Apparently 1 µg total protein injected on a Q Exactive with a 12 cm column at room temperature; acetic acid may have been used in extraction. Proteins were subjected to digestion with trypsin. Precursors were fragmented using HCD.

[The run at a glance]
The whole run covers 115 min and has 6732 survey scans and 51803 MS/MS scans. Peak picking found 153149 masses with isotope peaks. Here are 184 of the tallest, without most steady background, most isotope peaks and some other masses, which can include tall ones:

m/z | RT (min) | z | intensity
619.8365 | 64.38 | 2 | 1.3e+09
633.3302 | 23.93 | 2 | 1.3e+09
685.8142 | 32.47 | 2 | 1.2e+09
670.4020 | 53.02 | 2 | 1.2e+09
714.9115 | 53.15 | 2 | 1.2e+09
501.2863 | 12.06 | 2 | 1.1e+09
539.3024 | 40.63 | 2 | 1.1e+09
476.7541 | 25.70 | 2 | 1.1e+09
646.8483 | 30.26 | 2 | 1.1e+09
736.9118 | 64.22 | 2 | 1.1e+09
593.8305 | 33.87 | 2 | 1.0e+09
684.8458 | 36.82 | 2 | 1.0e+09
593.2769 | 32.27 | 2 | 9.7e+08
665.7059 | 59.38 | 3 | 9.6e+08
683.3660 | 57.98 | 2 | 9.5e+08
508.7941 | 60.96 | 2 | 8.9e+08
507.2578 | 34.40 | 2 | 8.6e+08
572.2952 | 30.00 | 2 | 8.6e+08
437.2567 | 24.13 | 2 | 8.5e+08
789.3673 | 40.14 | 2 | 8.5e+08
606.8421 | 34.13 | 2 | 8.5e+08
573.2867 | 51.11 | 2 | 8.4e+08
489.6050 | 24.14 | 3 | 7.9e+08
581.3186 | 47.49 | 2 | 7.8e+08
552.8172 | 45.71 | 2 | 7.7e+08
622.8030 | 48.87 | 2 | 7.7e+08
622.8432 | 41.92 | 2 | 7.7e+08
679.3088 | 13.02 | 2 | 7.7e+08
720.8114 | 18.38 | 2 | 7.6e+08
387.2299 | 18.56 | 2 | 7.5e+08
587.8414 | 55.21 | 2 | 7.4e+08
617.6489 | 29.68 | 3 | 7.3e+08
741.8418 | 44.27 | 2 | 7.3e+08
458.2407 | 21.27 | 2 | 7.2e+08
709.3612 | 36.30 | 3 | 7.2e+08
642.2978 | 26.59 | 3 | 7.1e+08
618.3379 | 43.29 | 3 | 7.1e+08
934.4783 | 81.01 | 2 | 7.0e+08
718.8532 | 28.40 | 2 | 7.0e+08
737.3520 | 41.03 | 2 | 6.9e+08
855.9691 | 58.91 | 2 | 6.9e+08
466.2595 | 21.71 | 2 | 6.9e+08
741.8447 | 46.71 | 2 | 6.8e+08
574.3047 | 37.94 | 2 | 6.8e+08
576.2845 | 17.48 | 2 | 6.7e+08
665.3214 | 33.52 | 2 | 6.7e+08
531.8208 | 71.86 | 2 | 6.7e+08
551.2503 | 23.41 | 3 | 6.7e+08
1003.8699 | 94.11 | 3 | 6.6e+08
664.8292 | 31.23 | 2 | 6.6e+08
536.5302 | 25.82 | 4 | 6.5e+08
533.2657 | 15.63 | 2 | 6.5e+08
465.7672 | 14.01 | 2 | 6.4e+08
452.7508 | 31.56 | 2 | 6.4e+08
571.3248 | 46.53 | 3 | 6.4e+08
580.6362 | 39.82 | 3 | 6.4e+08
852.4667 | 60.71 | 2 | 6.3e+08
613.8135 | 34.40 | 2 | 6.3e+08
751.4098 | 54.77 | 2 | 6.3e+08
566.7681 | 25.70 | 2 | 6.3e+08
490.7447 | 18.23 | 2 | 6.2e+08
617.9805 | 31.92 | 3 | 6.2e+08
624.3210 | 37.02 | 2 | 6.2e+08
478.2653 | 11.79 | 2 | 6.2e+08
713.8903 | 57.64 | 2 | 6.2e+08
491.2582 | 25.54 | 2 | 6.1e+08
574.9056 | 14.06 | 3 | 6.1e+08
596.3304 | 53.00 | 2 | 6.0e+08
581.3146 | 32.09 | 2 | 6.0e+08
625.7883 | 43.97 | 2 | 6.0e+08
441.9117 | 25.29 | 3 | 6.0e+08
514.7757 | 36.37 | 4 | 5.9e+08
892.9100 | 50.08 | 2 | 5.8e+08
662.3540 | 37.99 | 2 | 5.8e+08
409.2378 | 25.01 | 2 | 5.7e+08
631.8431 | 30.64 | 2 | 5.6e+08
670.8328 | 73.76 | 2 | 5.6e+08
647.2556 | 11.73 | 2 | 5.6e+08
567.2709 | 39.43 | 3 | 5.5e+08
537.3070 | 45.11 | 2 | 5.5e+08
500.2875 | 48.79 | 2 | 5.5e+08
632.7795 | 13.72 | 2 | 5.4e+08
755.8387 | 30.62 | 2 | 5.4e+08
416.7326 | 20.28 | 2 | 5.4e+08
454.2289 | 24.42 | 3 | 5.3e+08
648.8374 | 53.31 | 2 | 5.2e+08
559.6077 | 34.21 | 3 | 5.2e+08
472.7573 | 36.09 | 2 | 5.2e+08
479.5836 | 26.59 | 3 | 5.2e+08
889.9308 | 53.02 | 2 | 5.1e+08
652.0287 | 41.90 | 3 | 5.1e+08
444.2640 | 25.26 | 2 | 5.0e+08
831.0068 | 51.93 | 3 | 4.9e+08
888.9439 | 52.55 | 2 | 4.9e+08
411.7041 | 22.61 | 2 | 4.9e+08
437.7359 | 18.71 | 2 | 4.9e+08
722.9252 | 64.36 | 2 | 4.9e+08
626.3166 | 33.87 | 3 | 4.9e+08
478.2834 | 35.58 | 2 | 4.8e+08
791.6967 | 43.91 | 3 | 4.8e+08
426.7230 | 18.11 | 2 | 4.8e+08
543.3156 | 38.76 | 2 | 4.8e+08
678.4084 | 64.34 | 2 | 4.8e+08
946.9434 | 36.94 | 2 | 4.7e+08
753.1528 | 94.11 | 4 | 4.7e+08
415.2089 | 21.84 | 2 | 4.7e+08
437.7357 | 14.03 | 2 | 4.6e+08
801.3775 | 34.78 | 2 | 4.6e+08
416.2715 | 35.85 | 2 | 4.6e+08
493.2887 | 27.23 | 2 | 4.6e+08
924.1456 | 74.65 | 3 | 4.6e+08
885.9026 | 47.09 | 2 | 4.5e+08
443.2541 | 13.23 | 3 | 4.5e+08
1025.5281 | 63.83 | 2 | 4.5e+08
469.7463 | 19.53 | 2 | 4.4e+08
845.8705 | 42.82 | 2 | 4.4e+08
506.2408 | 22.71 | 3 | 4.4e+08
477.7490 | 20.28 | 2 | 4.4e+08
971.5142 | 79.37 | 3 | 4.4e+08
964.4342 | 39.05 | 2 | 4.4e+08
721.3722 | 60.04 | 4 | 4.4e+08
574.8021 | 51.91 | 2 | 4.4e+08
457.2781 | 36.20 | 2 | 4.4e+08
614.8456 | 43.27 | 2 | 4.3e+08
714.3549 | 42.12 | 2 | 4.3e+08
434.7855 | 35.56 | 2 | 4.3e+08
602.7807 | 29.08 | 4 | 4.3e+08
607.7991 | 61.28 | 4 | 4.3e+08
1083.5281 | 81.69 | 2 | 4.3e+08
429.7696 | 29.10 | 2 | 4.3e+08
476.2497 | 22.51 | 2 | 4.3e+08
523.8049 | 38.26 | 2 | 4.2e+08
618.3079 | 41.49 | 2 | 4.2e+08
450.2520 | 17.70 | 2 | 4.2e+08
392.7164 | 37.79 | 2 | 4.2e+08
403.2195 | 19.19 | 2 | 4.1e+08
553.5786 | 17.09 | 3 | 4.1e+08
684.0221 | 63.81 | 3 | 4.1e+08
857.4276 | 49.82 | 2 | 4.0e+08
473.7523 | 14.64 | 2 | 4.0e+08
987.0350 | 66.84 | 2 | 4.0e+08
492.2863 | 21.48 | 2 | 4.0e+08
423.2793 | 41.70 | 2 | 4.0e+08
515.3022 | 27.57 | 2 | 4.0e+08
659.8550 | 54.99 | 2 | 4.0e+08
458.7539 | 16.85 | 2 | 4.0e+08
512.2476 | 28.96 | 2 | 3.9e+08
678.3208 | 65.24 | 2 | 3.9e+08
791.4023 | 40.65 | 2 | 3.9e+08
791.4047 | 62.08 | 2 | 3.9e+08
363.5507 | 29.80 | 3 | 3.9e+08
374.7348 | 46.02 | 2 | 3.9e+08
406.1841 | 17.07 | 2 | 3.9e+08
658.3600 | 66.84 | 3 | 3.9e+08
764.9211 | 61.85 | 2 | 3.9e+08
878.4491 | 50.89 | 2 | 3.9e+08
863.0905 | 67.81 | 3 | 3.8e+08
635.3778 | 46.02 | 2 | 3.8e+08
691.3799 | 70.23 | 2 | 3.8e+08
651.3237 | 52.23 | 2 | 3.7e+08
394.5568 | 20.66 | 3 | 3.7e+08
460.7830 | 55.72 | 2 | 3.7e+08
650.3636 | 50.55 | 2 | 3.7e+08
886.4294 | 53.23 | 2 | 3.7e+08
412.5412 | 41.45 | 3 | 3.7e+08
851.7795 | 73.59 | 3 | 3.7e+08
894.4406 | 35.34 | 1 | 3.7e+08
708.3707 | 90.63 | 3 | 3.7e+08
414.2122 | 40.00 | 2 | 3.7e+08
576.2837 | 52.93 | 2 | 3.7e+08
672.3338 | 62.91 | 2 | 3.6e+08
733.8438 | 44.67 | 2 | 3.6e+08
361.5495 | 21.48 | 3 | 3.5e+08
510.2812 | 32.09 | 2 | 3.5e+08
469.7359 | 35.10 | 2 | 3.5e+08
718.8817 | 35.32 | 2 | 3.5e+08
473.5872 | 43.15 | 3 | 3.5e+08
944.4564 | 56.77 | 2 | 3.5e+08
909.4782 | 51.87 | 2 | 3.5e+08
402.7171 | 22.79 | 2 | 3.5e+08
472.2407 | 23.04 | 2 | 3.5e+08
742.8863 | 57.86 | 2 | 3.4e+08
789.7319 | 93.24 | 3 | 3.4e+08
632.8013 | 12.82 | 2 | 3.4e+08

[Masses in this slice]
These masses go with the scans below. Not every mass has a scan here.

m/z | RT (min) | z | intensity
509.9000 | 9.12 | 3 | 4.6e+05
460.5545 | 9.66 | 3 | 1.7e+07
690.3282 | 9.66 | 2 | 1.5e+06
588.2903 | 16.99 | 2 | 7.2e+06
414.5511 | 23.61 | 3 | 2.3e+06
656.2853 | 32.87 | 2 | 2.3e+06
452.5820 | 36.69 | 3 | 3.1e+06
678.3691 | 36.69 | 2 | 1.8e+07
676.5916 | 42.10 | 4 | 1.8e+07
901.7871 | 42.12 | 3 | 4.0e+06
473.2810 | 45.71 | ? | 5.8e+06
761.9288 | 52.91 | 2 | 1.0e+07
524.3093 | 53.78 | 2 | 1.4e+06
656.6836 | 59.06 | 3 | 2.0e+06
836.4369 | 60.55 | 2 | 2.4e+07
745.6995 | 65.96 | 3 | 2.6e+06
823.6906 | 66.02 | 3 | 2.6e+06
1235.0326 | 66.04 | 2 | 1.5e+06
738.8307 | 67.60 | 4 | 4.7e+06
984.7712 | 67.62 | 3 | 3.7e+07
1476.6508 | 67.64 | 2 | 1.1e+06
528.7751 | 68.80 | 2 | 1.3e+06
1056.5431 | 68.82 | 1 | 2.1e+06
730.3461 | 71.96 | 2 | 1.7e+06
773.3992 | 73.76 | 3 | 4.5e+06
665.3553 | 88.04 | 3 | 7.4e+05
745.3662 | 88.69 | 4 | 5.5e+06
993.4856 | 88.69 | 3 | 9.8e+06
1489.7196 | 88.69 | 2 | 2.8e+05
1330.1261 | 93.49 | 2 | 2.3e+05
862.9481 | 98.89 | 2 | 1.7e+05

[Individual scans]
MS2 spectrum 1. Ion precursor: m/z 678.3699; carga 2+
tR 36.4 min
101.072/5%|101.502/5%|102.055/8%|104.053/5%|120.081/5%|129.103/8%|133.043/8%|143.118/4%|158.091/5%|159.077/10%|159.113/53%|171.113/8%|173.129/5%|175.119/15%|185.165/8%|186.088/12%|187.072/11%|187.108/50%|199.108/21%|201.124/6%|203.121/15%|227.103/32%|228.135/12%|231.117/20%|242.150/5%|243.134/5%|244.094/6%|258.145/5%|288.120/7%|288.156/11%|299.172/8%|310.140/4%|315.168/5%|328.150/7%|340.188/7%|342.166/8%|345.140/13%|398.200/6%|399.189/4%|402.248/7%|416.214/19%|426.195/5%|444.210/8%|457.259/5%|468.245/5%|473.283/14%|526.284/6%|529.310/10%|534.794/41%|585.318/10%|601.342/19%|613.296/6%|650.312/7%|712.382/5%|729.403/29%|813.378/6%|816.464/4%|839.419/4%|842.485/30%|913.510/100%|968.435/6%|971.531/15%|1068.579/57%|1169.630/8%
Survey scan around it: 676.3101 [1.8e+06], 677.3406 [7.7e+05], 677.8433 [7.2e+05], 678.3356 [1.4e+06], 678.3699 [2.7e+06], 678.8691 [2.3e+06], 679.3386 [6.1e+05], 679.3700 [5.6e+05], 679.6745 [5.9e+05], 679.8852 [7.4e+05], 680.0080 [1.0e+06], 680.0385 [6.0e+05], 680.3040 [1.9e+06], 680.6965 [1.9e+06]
Marked peaks: 101.072 (imm. Q) | 102.055 (imm. E) | 158.091 (y1-NH3) | 159.113 (a2) | 171.113 (internal-TP-CO) | 173.129 (internal-VT-CO) | 175.119 (y1) | 187.108 (b2) | 199.108 (internal-TP) | 201.124 (internal-VT) | 227.103 (internal-PE) | 228.135 (internal-LN) | 242.150 (internal-LQ) | 243.134 (internal-EL) | 288.156 (b3) | 299.172 (internal-ALN) | 310.140 (internal-TPE-H2O) | 328.150 (internal-TPE) | 340.188 (internal-PEL) | 402.248 (y3) | 468.245 (internal-PELQ) | 473.283 (y4) | 526.284 (y9-NH3 2+) | 534.794 (y9 2+) | 585.318 (y10 2+) | 601.342 (y5) | 729.403 (y6) | 842.485 (y7) | 971.531 (y8) | 1068.579 (y9) | 1169.630 (y10)
Hits: {"SVTPELQQALNR": "99%"}

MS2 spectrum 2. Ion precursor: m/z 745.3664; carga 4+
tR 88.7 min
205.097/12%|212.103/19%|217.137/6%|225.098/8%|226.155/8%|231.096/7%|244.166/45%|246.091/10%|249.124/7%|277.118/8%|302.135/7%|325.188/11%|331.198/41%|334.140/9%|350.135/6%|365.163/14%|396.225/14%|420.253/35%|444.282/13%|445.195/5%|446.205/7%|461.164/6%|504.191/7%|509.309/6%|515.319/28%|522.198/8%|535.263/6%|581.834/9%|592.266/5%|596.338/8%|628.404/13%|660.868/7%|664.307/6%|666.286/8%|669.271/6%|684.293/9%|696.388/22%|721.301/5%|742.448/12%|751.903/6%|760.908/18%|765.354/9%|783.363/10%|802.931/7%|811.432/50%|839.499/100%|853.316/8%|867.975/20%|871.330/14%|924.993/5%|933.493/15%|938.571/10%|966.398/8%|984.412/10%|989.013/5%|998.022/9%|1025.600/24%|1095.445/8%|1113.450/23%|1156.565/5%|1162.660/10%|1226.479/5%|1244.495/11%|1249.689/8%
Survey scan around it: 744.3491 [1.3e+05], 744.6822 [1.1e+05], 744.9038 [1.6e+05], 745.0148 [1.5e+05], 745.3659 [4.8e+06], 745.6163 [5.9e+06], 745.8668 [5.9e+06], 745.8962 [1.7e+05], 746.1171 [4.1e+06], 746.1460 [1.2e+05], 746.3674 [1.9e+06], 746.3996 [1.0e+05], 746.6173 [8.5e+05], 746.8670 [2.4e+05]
Marked peaks: 205.097 (internal-GF) | 212.103 (internal-PN) | 225.098 (internal-SH) | 226.155 (y2-H2O) | 231.096 (internal-TE) | 244.166 (y2) | 246.091 (b3) | 249.124 (internal-FE-CO) | 277.118 (internal-FE) | 302.135 (internal-TEA) | 325.188 (internal-PNI) | 331.198 (y3) | 334.140 (internal-GFE) | 350.135 (internal-FSD) | 396.225 (internal-PNIA) | 420.253 (y8 2+) | 444.282 (y4) | 445.195 (internal-SDIE) | 504.191 (b5-H2O) | 509.309 (internal-PNIAI) | 515.319 (y5) | 522.198 (b5) | 581.834 (y11 2+) | 596.338 (internal-PNIAIS) | 628.404 (y6) | 660.868 (y13 2+) | 669.271 (b6) | 696.388 (y14 2+) | 742.448 (y7) | 751.903 (y15-H2O 2+) | 760.908 (y15 2+) | 811.432 (y16 2+) | 839.499 (y8) | 853.316 (b8-H2O) | 867.975 (y17 2+) | 871.330 (b8) | 933.493 (y18 2+) | 938.571 (y9) | 966.398 (b9-H2O) | 984.412 (b9) | 989.013 (y19-H2O 2+) | 998.022 (y19 2+) | 1025.600 (y10) | 1095.445 (b10-H2O) | 1113.450 (b10) | 1162.660 (y11) | 1226.479 (b11-H2O) | 1244.495 (b11) | 1249.689 (y12)
Hits: {"GMGFEFSDIEMLTEAASHSVPNIAISPK": "99%"}

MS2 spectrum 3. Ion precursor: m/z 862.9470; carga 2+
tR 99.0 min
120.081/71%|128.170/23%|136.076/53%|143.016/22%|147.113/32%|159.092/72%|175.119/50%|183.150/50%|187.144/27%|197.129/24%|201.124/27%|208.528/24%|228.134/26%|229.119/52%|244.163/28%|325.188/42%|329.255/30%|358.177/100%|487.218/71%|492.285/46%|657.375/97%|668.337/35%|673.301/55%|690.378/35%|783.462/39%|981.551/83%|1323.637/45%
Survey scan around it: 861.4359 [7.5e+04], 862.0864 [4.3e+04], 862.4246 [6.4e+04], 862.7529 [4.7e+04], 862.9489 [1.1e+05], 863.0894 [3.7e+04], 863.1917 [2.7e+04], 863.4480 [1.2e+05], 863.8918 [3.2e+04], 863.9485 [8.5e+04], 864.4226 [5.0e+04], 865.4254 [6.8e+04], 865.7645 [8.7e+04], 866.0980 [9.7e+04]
Marked peaks: 120.081 (imm. F) | 147.113 (y1) | 159.092 (imm. W) | 201.124 (internal-VE-CO) | 228.134 (internal-LN) | 229.119 (internal-VE) | 325.188 (internal-PLN) | 358.177 (b3) | 487.218 (b4) | 657.375 (y5) | 673.301 (b5) | 981.551 (y8)
Hits: {"(-17.03)-QFVEWAPLNPLNWK": "90%"}

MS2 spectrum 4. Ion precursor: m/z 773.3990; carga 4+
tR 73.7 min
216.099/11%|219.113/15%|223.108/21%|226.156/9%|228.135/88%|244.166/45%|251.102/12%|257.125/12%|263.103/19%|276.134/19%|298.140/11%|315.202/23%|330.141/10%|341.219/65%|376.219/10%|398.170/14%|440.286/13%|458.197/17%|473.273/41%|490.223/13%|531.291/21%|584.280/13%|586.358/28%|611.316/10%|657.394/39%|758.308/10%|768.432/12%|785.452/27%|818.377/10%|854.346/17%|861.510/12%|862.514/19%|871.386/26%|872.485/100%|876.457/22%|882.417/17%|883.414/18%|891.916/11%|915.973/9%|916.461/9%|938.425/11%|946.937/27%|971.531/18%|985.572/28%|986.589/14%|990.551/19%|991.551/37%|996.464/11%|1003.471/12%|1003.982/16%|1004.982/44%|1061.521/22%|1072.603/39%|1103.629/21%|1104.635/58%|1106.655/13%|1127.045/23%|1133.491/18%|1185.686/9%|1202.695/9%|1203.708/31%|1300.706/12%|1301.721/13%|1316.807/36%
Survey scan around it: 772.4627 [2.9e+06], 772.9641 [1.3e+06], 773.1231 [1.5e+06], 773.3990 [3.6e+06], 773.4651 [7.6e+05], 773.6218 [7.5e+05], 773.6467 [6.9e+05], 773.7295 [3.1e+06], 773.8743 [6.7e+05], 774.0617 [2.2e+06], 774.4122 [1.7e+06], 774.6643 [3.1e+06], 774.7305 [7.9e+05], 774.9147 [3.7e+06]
Marked peaks: 223.108 (a2) | 251.102 (b2) | 398.170 (b3) | 531.291 (y5) | 882.417 (b15 2+) | 938.425 (b16-NH3 2+) | 946.937 (b16 2+) | 971.531 (y9) | 1003.471 (b17 2+) | 1003.982 (b17 2+ M+1)
Hits: {"SYFFPHLAHYLASNDELLVNNIAQANK at M+1": "75%", "something unlisted": "25%"}

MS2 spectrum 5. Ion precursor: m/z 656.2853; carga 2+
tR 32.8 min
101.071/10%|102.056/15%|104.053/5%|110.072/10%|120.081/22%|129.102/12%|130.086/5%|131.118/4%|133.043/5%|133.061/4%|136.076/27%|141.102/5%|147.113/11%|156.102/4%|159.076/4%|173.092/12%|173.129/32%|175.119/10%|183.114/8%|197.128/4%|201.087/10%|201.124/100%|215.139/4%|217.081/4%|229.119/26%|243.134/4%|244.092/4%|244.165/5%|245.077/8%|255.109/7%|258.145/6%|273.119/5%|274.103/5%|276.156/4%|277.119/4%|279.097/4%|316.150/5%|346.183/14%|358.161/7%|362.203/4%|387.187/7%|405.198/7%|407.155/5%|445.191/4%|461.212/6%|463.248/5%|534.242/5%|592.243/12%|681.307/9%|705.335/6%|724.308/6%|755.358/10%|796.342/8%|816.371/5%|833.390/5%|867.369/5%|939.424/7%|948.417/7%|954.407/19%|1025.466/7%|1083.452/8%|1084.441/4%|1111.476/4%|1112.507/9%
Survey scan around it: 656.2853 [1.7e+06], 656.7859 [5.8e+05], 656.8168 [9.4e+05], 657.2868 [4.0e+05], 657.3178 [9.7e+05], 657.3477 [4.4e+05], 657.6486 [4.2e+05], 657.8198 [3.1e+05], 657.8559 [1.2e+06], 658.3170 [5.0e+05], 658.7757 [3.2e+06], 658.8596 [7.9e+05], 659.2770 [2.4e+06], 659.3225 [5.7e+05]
Marked peaks: 102.056 (imm. E) | 120.081 (imm. F) | 129.102 (y1-H2O) | 130.086 (y1-NH3) | 147.113 (y1) | 159.076 (internal-SA) | 201.124 (a2) | 215.139 (internal-LE-CO) | 217.081 (internal-ES) | 229.119 (b2) | 243.134 (internal-LE) | 258.145 (y2-H2O) | 274.103 (internal-SAD) | 276.156 (y2) | 277.119 (internal-FE) | 358.161 (b3) | 387.187 (y3-H2O) | 405.198 (y3) | 445.191 (b4) | 534.242 (y4) | 681.307 (y5) | 796.342 (y6) | 867.369 (y7) | 954.407 (y8) | 1083.452 (y9)
Hits: {"DLESADFEEEK": "99%"}

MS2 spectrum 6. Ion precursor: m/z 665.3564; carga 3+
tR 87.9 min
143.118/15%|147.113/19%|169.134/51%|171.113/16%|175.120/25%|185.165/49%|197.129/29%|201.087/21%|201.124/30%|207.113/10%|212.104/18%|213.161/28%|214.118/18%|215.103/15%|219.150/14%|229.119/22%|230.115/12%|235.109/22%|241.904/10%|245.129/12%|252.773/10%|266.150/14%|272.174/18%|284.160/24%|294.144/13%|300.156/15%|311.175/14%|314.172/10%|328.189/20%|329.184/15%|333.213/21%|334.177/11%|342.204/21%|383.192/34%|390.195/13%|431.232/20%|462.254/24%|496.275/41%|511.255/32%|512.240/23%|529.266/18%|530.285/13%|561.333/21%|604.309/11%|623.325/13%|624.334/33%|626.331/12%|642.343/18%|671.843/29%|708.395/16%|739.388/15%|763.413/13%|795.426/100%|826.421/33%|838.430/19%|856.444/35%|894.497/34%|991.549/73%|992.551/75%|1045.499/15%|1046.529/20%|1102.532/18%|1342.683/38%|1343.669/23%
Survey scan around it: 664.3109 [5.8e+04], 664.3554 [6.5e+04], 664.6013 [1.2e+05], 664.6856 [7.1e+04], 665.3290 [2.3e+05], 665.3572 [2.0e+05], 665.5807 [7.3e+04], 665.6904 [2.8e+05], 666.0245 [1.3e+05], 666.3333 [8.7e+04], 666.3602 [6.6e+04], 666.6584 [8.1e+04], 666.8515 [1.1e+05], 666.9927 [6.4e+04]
Marked peaks: 143.118 (internal-VA-CO) | 147.113 (y1) | 169.134 (internal-PV-CO) | 171.113 (internal-VA) | 185.165 (internal-LV-CO) | 197.129 (internal-PV) | 201.087 (internal-AE) | 201.124 (internal-TV) | 207.113 (internal-SF-CO) | 212.104 (b2-H2O) | 213.161 (internal-LV) | 215.103 (internal-VD) | 229.119 (internal-VE) | 230.115 (b2) | 235.109 (internal-SF) | 245.129 (internal-FP) | 266.150 (internal-PVS-H2O) | 284.160 (internal-PVS) | 300.156 (internal-VAE) | 311.175 (b3-H2O) | 314.172 (internal-AEL) | 328.189 (internal-LVD) | 329.184 (b3) | 333.213 (y3) | 334.177 (internal-VSF) | 342.204 (internal-ELV) | 383.192 (b4-NH3) | 431.232 (internal-FPVS) | 462.254 (y4) | 496.275 (y9 2+) | 511.255 (b5-H2O) | 512.240 (b5-NH3) | 529.266 (b5) | 561.333 (y5) | 624.334 (b6-H2O) | 642.343 (b6) | 708.395 (y6) | 795.426 (y7) | 838.430 (b8-H2O) | 856.444 (b8) | 894.497 (y8) | 991.549 (y9) | 992.551 (y9 M+1)
Hits: {"QTVAELVDFPVSFVESVK": "99%"}

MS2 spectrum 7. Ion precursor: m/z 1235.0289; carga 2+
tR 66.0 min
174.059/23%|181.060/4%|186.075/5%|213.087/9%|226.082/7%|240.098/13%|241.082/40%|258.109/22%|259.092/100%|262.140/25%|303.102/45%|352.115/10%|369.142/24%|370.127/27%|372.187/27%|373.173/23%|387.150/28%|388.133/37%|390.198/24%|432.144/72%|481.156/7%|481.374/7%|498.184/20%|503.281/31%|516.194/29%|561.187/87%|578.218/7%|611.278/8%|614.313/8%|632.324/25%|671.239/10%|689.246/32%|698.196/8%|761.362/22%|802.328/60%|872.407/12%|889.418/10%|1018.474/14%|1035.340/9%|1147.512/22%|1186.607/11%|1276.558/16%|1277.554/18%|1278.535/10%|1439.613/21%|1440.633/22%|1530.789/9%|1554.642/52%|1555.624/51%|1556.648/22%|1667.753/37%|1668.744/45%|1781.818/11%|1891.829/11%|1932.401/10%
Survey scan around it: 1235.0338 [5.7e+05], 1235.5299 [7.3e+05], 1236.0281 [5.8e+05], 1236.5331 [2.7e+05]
Marked peaks: 174.059 (b1) | 240.098 (internal-EQ-H2O) | 241.082 (internal-EE-H2O) | 258.109 (internal-EQ) | 259.092 (internal-EE) | 262.140 (y2) | 303.102 (b2) | 369.142 (internal-EEQ-H2O) | 370.127 (internal-EEE-H2O) | 372.187 (y3-H2O) | 373.173 (y3-NH3) | 387.150 (internal-EEQ) | 388.133 (internal-EEE) | 390.198 (y3) | 432.144 (b3) | 503.281 (y4) | 516.194 (internal-EEEQ) | 561.187 (b4) | 614.313 (y5-H2O) | 632.324 (y5) | 671.239 (b5-H2O) | 689.246 (b5) | 761.362 (y6) | 802.328 (b6) | 872.407 (y7-NH3) | 889.418 (y7) | 1018.474 (y8) | 1147.512 (y9) | 1276.558 (y10) | 1277.554 (y10 M+1) | 1439.613 (y11) | 1554.642 (y12) | 1891.829 (y15-NH3)
Hits: {"(+42.01)-MEEEQLLDYEEEQEEIQDK": "99%"}

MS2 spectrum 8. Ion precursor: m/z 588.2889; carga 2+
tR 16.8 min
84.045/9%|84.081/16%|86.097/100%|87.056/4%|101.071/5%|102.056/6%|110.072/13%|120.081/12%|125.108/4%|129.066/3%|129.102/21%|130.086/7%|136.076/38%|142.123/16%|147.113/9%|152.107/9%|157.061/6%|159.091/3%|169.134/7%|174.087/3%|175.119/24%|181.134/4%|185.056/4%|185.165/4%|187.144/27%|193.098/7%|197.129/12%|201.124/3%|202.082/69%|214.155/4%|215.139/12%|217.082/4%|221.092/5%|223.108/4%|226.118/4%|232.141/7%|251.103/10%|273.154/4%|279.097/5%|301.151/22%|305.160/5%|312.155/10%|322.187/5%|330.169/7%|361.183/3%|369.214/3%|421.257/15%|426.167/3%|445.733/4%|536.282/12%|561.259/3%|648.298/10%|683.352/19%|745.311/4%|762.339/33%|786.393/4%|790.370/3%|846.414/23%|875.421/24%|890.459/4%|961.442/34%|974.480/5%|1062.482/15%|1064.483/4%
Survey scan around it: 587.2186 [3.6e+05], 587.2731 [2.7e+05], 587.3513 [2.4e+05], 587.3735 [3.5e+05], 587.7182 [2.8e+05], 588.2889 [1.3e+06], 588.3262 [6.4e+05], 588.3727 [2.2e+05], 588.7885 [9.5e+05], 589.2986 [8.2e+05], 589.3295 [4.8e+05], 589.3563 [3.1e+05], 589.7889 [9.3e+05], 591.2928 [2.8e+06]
Marked peaks: 84.045 (imm. E-H2O) | 86.097 (imm. L/I) | 87.056 (imm. N) | 102.056 (imm. E) | 174.087 (a2) | 175.119 (y1) | 185.056 (b2-NH3) | 202.082 (b2) | 232.141 (y2) | 273.154 (a3) | 301.151 (b3) | 361.183 (y3) | 561.259 (y5) | 648.298 (y6) | 745.311 (y7-NH3) | 762.339 (y7) | 875.421 (y8)
Hits: {"SNVINSAEEGR": "99%"}
Probable co-eluting peptide: LTDYFDVFR (2+), giving 215.139 (b2) | 322.187 (y2) | 421.257 (y3) | 536.282 (y4) | 683.352 (y5) | 846.414 (y6) | 961.442 (y7)

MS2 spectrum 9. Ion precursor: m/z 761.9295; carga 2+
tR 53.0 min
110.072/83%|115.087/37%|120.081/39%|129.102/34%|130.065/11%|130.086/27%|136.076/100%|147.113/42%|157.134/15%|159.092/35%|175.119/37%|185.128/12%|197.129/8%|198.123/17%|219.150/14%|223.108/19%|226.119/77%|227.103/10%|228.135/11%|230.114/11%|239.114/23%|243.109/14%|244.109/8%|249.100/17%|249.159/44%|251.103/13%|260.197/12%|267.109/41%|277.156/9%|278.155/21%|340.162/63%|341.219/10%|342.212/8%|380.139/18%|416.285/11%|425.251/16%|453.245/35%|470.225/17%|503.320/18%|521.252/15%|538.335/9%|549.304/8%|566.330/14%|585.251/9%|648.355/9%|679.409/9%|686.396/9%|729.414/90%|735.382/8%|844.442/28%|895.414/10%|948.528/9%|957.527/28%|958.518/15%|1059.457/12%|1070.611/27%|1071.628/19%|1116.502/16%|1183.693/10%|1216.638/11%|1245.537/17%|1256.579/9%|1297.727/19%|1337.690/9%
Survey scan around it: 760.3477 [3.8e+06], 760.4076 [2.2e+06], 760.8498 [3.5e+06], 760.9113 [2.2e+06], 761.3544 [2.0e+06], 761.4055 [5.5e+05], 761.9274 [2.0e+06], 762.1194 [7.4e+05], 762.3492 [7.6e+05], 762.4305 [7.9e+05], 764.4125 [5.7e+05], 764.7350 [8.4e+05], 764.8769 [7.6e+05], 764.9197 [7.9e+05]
Marked peaks: 129.102 (y1-H2O) | 130.086 (y1-NH3) | 147.113 (y1) | 198.123 (a2) | 226.119 (b2) | 260.197 (y2) | 340.162 (b3) | 341.219 (internal-NLL) | 416.285 (y4) | 425.251 (a4) | 453.245 (b4) | 470.225 (internal-PESGV) | 503.320 (y5) | 538.335 (a5) | 549.304 (b5-NH3) | 566.330 (b5) | 679.409 (b6) | 729.414 (y7) | 844.442 (y8) | 957.527 (y9) | 1070.611 (y10) | 1183.693 (y11) | 1297.727 (y12)
Hits: {"PQNLLIDPESGVLK": "99%"}

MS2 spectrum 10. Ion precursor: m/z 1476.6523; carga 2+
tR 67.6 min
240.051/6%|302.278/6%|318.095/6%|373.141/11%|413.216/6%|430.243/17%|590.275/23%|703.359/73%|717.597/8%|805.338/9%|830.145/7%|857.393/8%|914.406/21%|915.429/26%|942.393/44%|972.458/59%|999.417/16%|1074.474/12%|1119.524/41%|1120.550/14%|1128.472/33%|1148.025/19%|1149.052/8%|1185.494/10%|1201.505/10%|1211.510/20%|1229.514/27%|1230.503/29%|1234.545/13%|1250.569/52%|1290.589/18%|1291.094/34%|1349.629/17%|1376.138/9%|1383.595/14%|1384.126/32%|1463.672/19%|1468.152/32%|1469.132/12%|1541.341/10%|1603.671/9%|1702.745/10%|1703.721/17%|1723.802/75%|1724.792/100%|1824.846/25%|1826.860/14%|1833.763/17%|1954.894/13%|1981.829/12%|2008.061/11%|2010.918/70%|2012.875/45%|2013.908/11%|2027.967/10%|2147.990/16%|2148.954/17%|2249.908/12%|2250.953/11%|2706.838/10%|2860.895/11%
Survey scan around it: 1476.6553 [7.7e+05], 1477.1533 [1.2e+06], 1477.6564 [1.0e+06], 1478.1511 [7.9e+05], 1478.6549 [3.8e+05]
Marked peaks: 373.141 (b4) | 413.216 (y4-NH3) | 430.243 (y4) | 590.275 (y5) | 703.359 (y6) | 805.338 (b8) | 914.406 (a9) | 915.429 (y8) | 942.393 (b9) | 972.458 (y9) | 999.417 (b10) | 1074.474 (y19 2+) | 1119.524 (y10) | 1128.472 (b11) | 1148.025 (y20 2+) | 1211.510 (b12-H2O) | 1229.514 (b12) | 1250.569 (y11) | 1290.589 (y23 2+) | 1291.094 (y23 2+ M+1) | 1349.629 (y12) | 1383.595 (y25 2+) | 1463.672 (y13) | 1468.152 (parent-NH3 2+) | 1603.671 (b15) | 1702.745 (b16) | 1723.802 (y15) | 1724.792 (y15 M+1) | 1824.846 (y16) | 1833.763 (b17) | 2010.918 (y18) | 2147.990 (y19) | 2249.908 (b21)
Hits: {"ADADLGDFHGETPYNVMFGPDIC(+57.02)GPTR": "99%"}

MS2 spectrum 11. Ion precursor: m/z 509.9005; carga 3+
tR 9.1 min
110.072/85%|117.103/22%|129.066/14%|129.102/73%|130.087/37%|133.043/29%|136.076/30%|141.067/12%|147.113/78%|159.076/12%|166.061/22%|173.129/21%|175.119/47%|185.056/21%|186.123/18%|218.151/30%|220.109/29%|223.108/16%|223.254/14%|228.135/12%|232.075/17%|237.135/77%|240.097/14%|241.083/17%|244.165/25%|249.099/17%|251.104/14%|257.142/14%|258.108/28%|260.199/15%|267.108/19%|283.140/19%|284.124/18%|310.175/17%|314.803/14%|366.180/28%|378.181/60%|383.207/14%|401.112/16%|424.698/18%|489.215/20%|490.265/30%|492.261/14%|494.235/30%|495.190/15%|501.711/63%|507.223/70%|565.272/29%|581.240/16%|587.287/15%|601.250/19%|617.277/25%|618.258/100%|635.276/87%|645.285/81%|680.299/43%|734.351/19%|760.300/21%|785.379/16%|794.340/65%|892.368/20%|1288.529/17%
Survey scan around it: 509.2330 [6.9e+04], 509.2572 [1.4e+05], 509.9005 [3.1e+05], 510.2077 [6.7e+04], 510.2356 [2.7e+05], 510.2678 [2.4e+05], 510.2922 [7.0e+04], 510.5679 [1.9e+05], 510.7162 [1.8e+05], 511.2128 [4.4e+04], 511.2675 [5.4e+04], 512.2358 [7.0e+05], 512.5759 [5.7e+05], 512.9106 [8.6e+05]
Marked peaks: 110.072 (imm. H) | 129.102 (y1-H2O) | 130.087 (y1-NH3) | 133.043 (imm. C(cam)) | 147.113 (y1) | 218.151 (y2) | 228.135 (internal-VQ) | 232.075 (internal-C(+57.02)A) | 237.135 (b2) | 240.097 (internal-EQ-H2O) | 249.099 (internal-HE-H2O) | 258.108 (internal-EQ) | 267.108 (internal-HE) | 283.140 (b5 2+) | 366.180 (b3) | 378.181 (y3) | 424.698 (y7 2+) | 489.215 (y4-H2O) | 494.235 (b4) | 507.223 (y4) | 565.272 (b5) | 617.277 (y5-H2O) | 618.258 (y5-NH3) | 635.276 (y5) | 680.299 (b6) | 734.351 (y6) | 794.340 (b7)
Hits: {"VHEQADNVQEC(+57.02)AK": "99%"}

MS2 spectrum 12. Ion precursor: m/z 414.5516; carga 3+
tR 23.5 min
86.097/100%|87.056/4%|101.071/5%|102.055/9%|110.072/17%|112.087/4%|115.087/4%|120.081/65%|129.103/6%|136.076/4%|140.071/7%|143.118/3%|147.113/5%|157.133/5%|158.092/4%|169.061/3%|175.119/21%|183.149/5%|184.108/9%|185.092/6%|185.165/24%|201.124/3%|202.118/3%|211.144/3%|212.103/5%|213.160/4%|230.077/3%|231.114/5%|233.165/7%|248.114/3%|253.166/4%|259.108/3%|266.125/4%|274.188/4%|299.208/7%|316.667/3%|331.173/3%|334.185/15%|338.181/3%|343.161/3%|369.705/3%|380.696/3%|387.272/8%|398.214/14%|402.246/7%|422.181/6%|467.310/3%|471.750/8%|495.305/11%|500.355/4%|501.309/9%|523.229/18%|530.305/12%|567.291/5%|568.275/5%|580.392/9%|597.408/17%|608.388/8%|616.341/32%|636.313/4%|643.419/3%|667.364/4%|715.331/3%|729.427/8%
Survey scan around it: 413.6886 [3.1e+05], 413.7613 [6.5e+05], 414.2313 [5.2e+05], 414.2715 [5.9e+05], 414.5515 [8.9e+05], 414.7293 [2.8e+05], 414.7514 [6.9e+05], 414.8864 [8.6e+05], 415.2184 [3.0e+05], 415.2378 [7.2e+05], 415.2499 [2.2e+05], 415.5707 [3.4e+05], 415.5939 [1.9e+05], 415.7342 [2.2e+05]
Marked peaks: 86.097 (imm. L/I) | 101.071 (imm. Q) | 102.055 (a1) | 110.072 (imm. H) | 112.087 (imm. R-NH3) | 120.081 (imm. F) | 158.092 (y1-NH3) | 169.061 (b2-H2O) | 175.119 (y1) | 266.125 (internal-HQ) | 334.185 (y5 2+) | 369.705 (y6 2+) | 398.214 (y7 2+) | 402.246 (y3) | 471.750 (y8 2+) | 530.305 (y4) | 667.364 (y5)
Hits: {"EGLFGAHQVQR": "98%"}

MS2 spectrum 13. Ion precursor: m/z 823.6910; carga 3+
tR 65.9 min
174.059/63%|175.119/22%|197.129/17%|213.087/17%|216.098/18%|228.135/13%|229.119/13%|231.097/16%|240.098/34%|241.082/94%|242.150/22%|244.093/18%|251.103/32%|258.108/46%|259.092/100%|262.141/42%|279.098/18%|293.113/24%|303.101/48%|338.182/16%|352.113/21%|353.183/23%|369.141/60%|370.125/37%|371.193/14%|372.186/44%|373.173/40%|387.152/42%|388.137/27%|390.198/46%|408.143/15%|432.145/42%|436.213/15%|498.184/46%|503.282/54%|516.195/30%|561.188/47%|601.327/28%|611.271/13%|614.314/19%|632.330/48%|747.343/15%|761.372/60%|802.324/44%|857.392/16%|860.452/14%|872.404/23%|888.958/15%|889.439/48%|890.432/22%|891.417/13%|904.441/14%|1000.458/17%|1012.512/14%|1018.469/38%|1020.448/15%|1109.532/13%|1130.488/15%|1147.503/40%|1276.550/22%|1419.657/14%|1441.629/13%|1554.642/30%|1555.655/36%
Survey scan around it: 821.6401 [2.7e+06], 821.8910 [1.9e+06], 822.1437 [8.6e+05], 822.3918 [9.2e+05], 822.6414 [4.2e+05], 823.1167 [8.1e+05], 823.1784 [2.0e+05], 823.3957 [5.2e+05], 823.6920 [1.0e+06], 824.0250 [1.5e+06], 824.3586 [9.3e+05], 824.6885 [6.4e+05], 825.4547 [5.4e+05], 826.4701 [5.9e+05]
The same neutral mass as scan 7, in a different charge state and at about the same time. The peaks in common include scan 7's y3, y4, y5, y6, y8, y9, y10 and y12.
Marked peaks: 174.059 (b1) | 216.098 (internal-QD-CO) | 229.119 (internal-LD) | 231.097 (internal-EE-CO) | 240.098 (internal-EQ-H2O) | 241.082 (internal-EE-H2O) | 242.150 (internal-QL) | 244.093 (internal-QD) | 251.103 (internal-DY-CO) | 258.108 (internal-EQ) | 259.092 (internal-EE) | 262.141 (y2) | 279.098 (internal-DY) | 293.113 (internal-YE) | 303.101 (b2) | 353.183 (internal-EQL-H2O) | 369.141 (internal-EEQ-H2O) | 370.125 (internal-EEE-H2O) | 371.193 (internal-EQL) | 372.186 (y3-H2O) | 373.173 (y3-NH3) | 387.152 (internal-EEQ) | 388.137 (internal-EEE) | 390.198 (y3) | 408.143 (internal-DYE) | 432.145 (b3) | 436.213 (y7-H2O 2+) | 503.282 (y4) | 516.195 (internal-EEEQ) | 561.188 (b4) | 614.314 (y5-H2O) | 632.330 (y5) | 761.372 (y6) | 802.324 (b6) | 872.404 (y7-NH3) | 889.439 (y7) | 1000.458 (y8-H2O) | 1018.469 (y8) | 1130.488 (y9-NH3) | 1147.503 (y9) | 1276.550 (y10) | 1554.642 (y12) | 1555.655 (y12 M+1)
Hits: {"(+42.01)-MEEEQLLDYEEEQEEIQDK": "99%"}

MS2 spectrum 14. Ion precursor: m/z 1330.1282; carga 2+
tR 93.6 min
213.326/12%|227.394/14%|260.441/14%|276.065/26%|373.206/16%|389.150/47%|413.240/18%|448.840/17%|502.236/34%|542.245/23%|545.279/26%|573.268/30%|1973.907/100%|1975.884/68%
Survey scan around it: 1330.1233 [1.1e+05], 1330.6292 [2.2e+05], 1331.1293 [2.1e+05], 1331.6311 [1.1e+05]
Marked peaks: 276.065 (b2) | 389.150 (b3) | 413.240 (internal-DLIA) | 502.236 (b4) | 545.279 (a5) | 573.268 (b5) | 1973.907 (y17)
Hits: {"C(+57.02)DLIAIPDFSMGAMENWGLVTYR": "60%", "something unlisted": "40%"}

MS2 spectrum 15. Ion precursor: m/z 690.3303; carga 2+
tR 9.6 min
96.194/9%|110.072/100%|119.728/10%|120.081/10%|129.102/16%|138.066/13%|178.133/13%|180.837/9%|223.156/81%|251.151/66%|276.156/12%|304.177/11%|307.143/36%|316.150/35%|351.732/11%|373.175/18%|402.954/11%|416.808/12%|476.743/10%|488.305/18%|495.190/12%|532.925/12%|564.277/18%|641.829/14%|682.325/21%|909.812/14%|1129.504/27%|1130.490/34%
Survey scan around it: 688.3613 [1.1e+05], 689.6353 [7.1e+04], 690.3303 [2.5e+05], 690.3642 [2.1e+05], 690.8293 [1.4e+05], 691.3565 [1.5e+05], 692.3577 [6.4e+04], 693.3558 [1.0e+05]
Marked peaks: 110.072 (imm. H) | 129.102 (y1-H2O) | 223.156 (a2) | 251.151 (b2) | 304.177 (b3-H2O) | 307.143 (y2) | 373.175 (b7 2+) | 564.277 (y5) | 1129.504 (y11)
Hits: {"HLADGNHASGLC(+57.02)K": "90%"}

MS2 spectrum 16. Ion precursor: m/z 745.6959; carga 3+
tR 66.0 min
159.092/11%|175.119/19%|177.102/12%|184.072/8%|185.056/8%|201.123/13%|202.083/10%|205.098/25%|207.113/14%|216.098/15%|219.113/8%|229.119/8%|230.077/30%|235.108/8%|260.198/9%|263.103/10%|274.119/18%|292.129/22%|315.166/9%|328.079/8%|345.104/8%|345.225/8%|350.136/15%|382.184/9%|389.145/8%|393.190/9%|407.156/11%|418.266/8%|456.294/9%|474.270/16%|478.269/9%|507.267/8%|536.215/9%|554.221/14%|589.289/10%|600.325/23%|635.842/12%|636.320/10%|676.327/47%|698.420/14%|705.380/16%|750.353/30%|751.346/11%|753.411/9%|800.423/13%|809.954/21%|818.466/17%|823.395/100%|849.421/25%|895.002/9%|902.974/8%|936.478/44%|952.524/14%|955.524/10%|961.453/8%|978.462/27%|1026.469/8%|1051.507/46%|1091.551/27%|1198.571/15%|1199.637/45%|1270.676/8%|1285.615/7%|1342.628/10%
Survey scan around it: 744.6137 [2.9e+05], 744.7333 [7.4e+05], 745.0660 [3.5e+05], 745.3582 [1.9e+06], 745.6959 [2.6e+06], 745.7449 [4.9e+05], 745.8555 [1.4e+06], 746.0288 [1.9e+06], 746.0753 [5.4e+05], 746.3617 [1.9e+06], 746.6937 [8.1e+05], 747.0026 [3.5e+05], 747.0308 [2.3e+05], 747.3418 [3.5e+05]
Marked peaks: 201.123 (y4-NH3 2+) | 202.083 (a2) | 230.077 (b2) | 260.198 (y2) | 274.119 (internal-SGF-H2O) | 292.129 (internal-SGF) | 328.079 (b3-NH3) | 345.104 (b3) | 407.156 (internal-DSGF) | 418.266 (y4) | 478.269 (y9 2+) | 600.325 (y11 2+) | 635.842 (y12 2+) | 705.380 (y7) | 800.423 (y15 2+) | 818.466 (y8) | 955.524 (y9) | 1199.637 (y11) | 1270.676 (y12)
Hits: {"NDDSGFTDLAPFHIATDASLK": "90%"}
Probable co-eluting peptide: WNTENQLGTVIEVNEQFGR (3+), giving 175.119 (y1) | 507.267 (y4) | 750.353 (y6) | 849.421 (y7) | 978.462 (y8) | 1091.551 (y9)

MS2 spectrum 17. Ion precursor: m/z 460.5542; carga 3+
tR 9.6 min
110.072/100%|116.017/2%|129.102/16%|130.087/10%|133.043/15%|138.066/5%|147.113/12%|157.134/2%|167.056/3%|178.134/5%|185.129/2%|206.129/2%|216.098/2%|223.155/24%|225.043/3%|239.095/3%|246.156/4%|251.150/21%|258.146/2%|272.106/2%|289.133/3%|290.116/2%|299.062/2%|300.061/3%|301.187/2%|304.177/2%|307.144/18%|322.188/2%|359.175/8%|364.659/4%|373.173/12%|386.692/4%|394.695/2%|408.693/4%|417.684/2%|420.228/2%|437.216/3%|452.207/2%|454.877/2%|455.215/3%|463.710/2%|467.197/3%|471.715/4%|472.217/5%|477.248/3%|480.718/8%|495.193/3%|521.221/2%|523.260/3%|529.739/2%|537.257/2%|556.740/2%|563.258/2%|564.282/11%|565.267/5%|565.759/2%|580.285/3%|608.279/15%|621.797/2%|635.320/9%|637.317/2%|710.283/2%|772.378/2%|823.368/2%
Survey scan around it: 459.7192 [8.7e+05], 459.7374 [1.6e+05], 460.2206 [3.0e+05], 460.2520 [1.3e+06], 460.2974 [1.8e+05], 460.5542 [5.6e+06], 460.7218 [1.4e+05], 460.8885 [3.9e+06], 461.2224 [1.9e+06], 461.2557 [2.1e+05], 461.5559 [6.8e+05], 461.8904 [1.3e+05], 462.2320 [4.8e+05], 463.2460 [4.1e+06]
Same neutral mass as scan 15, in a different charge state and at about the same time. Recurring here: that scan's b2, b7 2+, y2 and y5.
Marked peaks: 110.072 (imm. H) | 129.102 (y1-H2O) | 130.087 (y1-NH3) | 133.043 (imm. C(cam)) | 147.113 (y1) | 157.134 (internal-LA-CO) | 185.129 (internal-LA) | 216.098 (internal-ASG) | 223.155 (a2) | 251.150 (b2) | 258.146 (internal-SGL) | 289.133 (y2-H2O) | 290.116 (y2-NH3) | 304.177 (b3-H2O) | 307.144 (y2) | 322.188 (b3) | 364.659 (b7-NH3 2+) | 373.173 (b7 2+) | 386.692 (y7 2+) | 408.693 (b8 2+) | 420.228 (y3) | 437.216 (b4) | 452.207 (b9 2+) | 454.877 (parent-NH3 3+) | 455.215 (parent-NH3 3+ M+1) | 463.710 (y9-NH3 2+) | 471.715 (b10-H2O 2+) | 472.217 (b10-H2O 2+ M+1) | 477.248 (y4) | 480.718 (b10 2+) | 521.221 (y10-NH3 2+) | 529.739 (y10 2+) | 537.257 (b11 2+) | 556.740 (y11-NH3 2+) | 564.282 (y5) | 580.285 (a6) | 608.279 (b6) | 621.797 (y12 2+) | 635.320 (y6) | 772.378 (y7)
Hits: {"HLADGNHASGLC(+57.02)K": "99%"}

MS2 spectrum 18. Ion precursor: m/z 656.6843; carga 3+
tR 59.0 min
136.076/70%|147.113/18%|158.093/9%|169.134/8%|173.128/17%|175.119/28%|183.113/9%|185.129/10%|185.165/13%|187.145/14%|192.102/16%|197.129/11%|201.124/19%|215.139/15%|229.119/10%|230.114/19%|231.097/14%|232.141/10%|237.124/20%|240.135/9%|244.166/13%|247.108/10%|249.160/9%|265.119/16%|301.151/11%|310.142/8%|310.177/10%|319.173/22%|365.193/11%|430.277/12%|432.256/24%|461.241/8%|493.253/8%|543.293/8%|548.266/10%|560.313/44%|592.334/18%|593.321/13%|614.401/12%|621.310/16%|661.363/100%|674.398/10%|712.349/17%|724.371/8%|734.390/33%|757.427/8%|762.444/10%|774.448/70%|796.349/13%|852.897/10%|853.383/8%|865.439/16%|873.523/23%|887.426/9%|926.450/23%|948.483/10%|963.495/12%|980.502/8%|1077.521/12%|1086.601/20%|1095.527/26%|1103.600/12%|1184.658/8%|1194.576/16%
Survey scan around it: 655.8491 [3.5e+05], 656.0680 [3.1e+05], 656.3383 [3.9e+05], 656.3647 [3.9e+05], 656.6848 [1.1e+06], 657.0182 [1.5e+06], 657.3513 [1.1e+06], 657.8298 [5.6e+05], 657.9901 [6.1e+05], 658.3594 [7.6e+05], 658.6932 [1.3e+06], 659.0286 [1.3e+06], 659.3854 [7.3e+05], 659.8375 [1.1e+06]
Marked peaks: 158.093 (y1-NH3) | 173.128 (internal-LS-CO) | 175.119 (y1) | 183.113 (internal-LS-H2O) | 187.145 (internal-IT-CO) | 197.129 (internal-IT-H2O) | 201.124 (internal-LS) | 215.139 (internal-IT) | 229.119 (internal-EV) | 230.114 (internal-TQ) | 231.097 (internal-TE) | 232.141 (y2) | 319.173 (y3) | 365.193 (b3) | 432.256 (y4) | 493.253 (b4) | 543.293 (y5-NH3) | 548.266 (b9 2+) | 560.313 (y5) | 621.310 (b5) | 661.363 (y6) | 734.390 (b6) | 757.427 (y7-NH3) | 774.448 (y7) | 865.439 (b7) | 873.523 (y8) | 1077.521 (b9-H2O) | 1095.527 (b9) | 1103.600 (y10)
Hits: {"VQHQQLMTEVITQLSGR": "99%"}

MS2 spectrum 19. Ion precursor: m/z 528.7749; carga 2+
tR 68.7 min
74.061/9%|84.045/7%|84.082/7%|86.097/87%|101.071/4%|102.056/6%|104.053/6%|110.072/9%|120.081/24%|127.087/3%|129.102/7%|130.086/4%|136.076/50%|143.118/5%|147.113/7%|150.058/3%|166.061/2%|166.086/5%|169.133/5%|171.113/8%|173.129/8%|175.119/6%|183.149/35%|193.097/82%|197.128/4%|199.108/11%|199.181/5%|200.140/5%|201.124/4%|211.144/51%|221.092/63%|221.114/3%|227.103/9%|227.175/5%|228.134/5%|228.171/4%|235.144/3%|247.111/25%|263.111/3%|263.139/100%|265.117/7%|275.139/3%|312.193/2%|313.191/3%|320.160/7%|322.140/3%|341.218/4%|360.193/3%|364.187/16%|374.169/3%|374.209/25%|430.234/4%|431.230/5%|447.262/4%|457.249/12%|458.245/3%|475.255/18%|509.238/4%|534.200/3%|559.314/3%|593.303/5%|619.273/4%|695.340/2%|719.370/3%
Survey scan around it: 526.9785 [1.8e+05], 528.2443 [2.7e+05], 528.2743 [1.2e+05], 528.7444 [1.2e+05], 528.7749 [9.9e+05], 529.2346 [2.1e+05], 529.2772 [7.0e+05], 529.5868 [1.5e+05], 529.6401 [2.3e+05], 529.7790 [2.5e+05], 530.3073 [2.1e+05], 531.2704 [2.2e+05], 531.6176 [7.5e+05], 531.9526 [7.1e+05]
Marked peaks: 74.061 (imm. T) | 86.097 (imm. L/I) | 120.081 (imm. F) | 136.076 (imm. Y) | 166.086 (y1) | 169.133 (internal-VP-CO) | 171.113 (internal-TP-CO) | 183.149 (internal-PL-CO) | 193.097 (a2) | 197.128 (internal-VP) | 199.108 (internal-TP) | 211.144 (internal-PL) | 221.092 (b2) | 263.139 (y2) | 265.117 (internal-YT) | 320.160 (b3) | 360.193 (internal-YVP) | 364.187 (y3) | 374.209 (internal-PLY) | 475.255 (internal-PLYT) | 509.238 (y4-H2O) | 719.370 (y6-H2O)
Hits: {"GYVPLYTPF": "95%"}

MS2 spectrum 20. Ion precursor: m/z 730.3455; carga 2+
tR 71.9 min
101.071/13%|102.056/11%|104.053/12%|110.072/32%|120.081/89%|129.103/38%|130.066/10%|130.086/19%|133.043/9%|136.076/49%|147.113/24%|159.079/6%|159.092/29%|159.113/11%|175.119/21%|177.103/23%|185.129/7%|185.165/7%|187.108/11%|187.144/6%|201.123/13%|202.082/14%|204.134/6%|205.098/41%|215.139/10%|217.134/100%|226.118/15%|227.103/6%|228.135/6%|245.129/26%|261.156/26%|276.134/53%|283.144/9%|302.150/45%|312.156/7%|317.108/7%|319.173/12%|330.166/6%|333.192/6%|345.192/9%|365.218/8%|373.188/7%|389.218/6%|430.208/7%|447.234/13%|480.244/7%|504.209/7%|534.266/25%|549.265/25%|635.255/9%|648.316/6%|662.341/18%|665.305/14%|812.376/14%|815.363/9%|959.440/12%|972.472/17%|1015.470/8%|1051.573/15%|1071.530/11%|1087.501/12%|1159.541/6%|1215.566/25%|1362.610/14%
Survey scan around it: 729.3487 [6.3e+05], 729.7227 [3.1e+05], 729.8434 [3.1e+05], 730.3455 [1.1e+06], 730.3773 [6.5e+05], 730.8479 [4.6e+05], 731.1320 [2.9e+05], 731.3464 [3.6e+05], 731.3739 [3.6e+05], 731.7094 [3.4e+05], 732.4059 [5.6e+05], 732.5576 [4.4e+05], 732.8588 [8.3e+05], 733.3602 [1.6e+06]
Marked peaks: 104.053 (imm. M) | 120.081 (imm. F) | 129.103 (y1-H2O) | 130.086 (y1-NH3) | 147.113 (y1) | 159.092 (imm. W) | 177.103 (internal-FG-CO) | 205.098 (internal-FG) | 217.134 (a2) | 245.129 (b2) | 261.156 (y2) | 276.134 (internal-FGA) | 302.150 (b3) | 345.192 (a4) | 373.188 (b4) | 430.208 (b5) | 447.234 (y3) | 534.266 (y4) | 648.316 (b7) | 665.305 (y5) | 812.376 (y6) | 959.440 (y7) | 1087.501 (y9) | 1215.566 (y11) | 1362.610 (y12)
Hits: {"PFGAGAFFMSWNK": "99%"}

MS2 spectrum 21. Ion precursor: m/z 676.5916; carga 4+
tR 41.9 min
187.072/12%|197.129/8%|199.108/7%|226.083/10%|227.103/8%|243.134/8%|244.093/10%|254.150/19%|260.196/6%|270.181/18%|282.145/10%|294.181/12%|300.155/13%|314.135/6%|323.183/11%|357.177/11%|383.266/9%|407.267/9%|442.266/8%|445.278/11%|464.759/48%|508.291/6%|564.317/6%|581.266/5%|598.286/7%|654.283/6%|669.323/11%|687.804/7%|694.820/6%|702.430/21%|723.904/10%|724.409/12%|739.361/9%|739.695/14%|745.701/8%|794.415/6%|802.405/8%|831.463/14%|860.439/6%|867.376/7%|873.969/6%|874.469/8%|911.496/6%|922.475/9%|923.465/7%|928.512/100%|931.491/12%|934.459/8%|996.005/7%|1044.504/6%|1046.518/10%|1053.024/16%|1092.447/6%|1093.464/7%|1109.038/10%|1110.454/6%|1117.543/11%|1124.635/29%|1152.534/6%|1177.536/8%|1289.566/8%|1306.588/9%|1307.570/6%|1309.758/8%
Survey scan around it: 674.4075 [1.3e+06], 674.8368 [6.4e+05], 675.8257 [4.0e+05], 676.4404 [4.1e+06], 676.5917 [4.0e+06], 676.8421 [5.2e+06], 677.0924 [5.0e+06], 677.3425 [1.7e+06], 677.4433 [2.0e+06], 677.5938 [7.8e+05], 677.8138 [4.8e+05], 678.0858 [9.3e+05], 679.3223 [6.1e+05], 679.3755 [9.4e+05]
Marked peaks: 187.072 (internal-EG) | 197.129 (internal-PV) | 199.108 (internal-PE-CO) | 226.083 (internal-EN-H2O) | 227.103 (internal-PE) | 243.134 (internal-IE) | 244.093 (internal-EN) | 260.196 (y2) | 282.145 (b3-H2O) | 294.181 (internal-PVP) | 300.155 (b3) | 323.183 (internal-HGK) | 357.177 (b4) | 445.278 (y4) | 464.759 (y9 2+) | 598.286 (internal-PEGTVN) | 723.904 (y14 2+) | 724.409 (y14 2+ M+1) | 831.463 (y8) | 873.969 (y16 2+) | 874.469 (y16 2+ M+1) | 911.496 (y9-NH3) | 922.475 (y17-H2O 2+) | 928.512 (y9) | 931.491 (y17 2+) | 996.005 (y18 2+) | 1044.504 (y19-NH3 2+) | 1053.024 (y19 2+) | 1109.038 (y20-NH3 2+) | 1117.543 (y20 2+) | 1124.635 (y11) | 1309.758 (y13)
Hits: {"GIEGIENEDNWHGKPVPEGTVNAIK": "99%"}

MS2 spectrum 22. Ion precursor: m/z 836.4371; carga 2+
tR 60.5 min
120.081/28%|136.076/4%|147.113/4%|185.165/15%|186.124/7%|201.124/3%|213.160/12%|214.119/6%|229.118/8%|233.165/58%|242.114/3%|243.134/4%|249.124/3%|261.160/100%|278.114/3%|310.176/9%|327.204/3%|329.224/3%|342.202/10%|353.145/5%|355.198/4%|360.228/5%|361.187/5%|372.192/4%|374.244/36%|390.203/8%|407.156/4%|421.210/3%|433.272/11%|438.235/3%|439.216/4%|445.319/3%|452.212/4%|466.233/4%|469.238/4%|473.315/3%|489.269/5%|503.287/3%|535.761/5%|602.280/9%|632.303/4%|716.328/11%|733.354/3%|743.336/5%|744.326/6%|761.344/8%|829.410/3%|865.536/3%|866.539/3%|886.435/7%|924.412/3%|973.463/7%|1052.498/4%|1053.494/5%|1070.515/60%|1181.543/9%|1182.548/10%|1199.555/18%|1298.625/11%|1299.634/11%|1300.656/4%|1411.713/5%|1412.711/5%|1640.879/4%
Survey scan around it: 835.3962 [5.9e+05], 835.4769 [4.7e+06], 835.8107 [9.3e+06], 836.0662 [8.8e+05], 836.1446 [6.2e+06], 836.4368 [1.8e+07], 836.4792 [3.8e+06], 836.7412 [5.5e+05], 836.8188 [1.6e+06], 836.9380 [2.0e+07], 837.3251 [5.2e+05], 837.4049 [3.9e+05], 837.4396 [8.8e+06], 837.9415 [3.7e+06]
Marked peaks: 120.081 (imm. F) | 136.076 (imm. Y) | 147.113 (y1) | 185.165 (internal-LV-CO) | 201.124 (internal-VE-CO) | 213.160 (internal-LV) | 229.118 (internal-VE) | 233.165 (a2) | 242.114 (internal-PSG) | 261.160 (b2) | 278.114 (internal-NY) | 310.176 (y2) | 342.202 (internal-LVE) | 355.198 (internal-PSGL) | 360.228 (internal-FLV) | 374.244 (b3) | 407.156 (internal-NYE) | 421.210 (y3-H2O) | 439.216 (y3) | 445.319 (a4) | 469.238 (internal-PSGLN) | 473.315 (b4) | 489.269 (internal-FLVE) | 535.761 (y9 2+) | 602.280 (y4) | 632.303 (internal-PSGLNY) | 716.328 (y5) | 829.410 (y6) | 886.435 (y7) | 973.463 (y8) | 1052.498 (y9-H2O) | 1053.494 (y9-NH3) | 1070.515 (y9) | 1181.543 (y10-H2O) | 1182.548 (y10-H2O M+1) | 1199.555 (y10) | 1298.625 (y11) | 1299.634 (y11 M+1) | 1411.713 (y12) | 1412.711 (y12 M+1)
Hits: {"LFLVEPSGLNYEYK": "99%"}

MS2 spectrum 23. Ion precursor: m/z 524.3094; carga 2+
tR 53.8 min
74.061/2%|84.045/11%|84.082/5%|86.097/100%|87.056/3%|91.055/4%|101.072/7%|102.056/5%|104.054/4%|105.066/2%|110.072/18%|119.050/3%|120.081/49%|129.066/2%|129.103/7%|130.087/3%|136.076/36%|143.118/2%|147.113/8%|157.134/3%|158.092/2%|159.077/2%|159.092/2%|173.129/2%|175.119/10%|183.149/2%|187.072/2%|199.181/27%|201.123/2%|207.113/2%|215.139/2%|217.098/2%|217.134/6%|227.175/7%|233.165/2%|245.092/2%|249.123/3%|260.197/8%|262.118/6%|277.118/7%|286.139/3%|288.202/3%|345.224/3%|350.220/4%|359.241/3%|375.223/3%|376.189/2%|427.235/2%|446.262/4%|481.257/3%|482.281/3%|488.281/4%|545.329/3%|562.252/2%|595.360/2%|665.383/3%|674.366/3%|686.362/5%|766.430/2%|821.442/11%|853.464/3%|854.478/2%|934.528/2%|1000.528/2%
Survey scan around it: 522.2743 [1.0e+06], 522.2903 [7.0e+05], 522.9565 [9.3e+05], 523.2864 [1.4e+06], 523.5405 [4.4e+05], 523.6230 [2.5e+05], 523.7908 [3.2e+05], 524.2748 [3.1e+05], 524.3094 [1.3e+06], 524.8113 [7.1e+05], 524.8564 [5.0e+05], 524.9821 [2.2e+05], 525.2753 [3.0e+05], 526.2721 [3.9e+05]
Marked peaks: 84.045 (imm. E-H2O) | 84.082 (imm. K-NH3) | 86.097 (imm. L/I) | 102.056 (imm. E) | 120.081 (imm. F) | 129.103 (y1-H2O) | 130.087 (y1-NH3) | 147.113 (y1) | 159.077 (internal-AD-CO) | 187.072 (internal-AD) | 199.181 (a2) | 227.175 (b2) | 249.123 (internal-FE-CO) | 260.197 (y2) | 277.118 (internal-FE) | 286.139 (internal-VAD) | 375.223 (y3) | 376.189 (internal-FEV) | 446.262 (y4) | 545.329 (y5) | 674.366 (y6) | 821.442 (y7) | 934.528 (y8)
Hits: {"IIFEVADLK": "99%"}

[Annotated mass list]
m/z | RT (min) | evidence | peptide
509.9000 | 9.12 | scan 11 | VHEQADNVQEC(+57.02)AK
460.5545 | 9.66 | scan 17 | HLADGNHASGLC(+57.02)K
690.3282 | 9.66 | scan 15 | HLADGNHASGLC(+57.02)K
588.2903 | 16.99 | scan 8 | SNVINSAEEGR
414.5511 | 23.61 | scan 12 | EGLFGAHQVQR
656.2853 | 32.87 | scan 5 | DLESADFEEEK
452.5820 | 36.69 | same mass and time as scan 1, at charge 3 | SVTPELQQALNR
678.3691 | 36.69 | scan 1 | SVTPELQQALNR
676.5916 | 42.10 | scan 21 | GIEGIENEDNWHGKPVPEGTVNAIK
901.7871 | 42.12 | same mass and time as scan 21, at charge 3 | GIEGIENEDNWHGKPVPEGTVNAIK
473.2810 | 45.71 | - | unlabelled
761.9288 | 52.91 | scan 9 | PQNLLIDPESGVLK
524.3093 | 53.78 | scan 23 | IIFEVADLK
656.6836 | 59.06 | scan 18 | VQHQQLMTEVITQLSGR
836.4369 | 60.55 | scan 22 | LFLVEPSGLNYEYK
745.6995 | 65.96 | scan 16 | NDDSGFTDLAPFHIATDASLK
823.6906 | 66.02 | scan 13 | (+42.01)-MEEEQLLDYEEEQEEIQDK
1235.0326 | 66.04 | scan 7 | (+42.01)-MEEEQLLDYEEEQEEIQDK
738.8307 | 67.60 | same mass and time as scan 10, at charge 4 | ADADLGDFHGETPYNVMFGPDIC(+57.02)GPTR
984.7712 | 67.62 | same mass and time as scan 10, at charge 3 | ADADLGDFHGETPYNVMFGPDIC(+57.02)GPTR
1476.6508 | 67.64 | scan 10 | ADADLGDFHGETPYNVMFGPDIC(+57.02)GPTR
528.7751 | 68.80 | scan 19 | GYVPLYTPF
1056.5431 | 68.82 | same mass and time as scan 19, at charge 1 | GYVPLYTPF
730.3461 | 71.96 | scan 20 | PFGAGAFFMSWNK
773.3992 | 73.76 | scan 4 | SYFFPHLAHYLASNDELLVNNIAQANK at M+1 (uncertain)
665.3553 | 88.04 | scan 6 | QTVAELVDFPVSFVESVK
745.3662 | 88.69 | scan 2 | GMGFEFSDIEMLTEAASHSVPNIAISPK
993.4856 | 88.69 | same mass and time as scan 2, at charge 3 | GMGFEFSDIEMLTEAASHSVPNIAISPK
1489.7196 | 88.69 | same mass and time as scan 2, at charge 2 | GMGFEFSDIEMLTEAASHSVPNIAISPK
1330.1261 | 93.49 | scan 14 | C(+57.02)DLIAIPDFSMGAMENWGLVTYR (uncertain)
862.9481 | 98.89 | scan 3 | (-17.03)-QFVEWAPLNPLNWK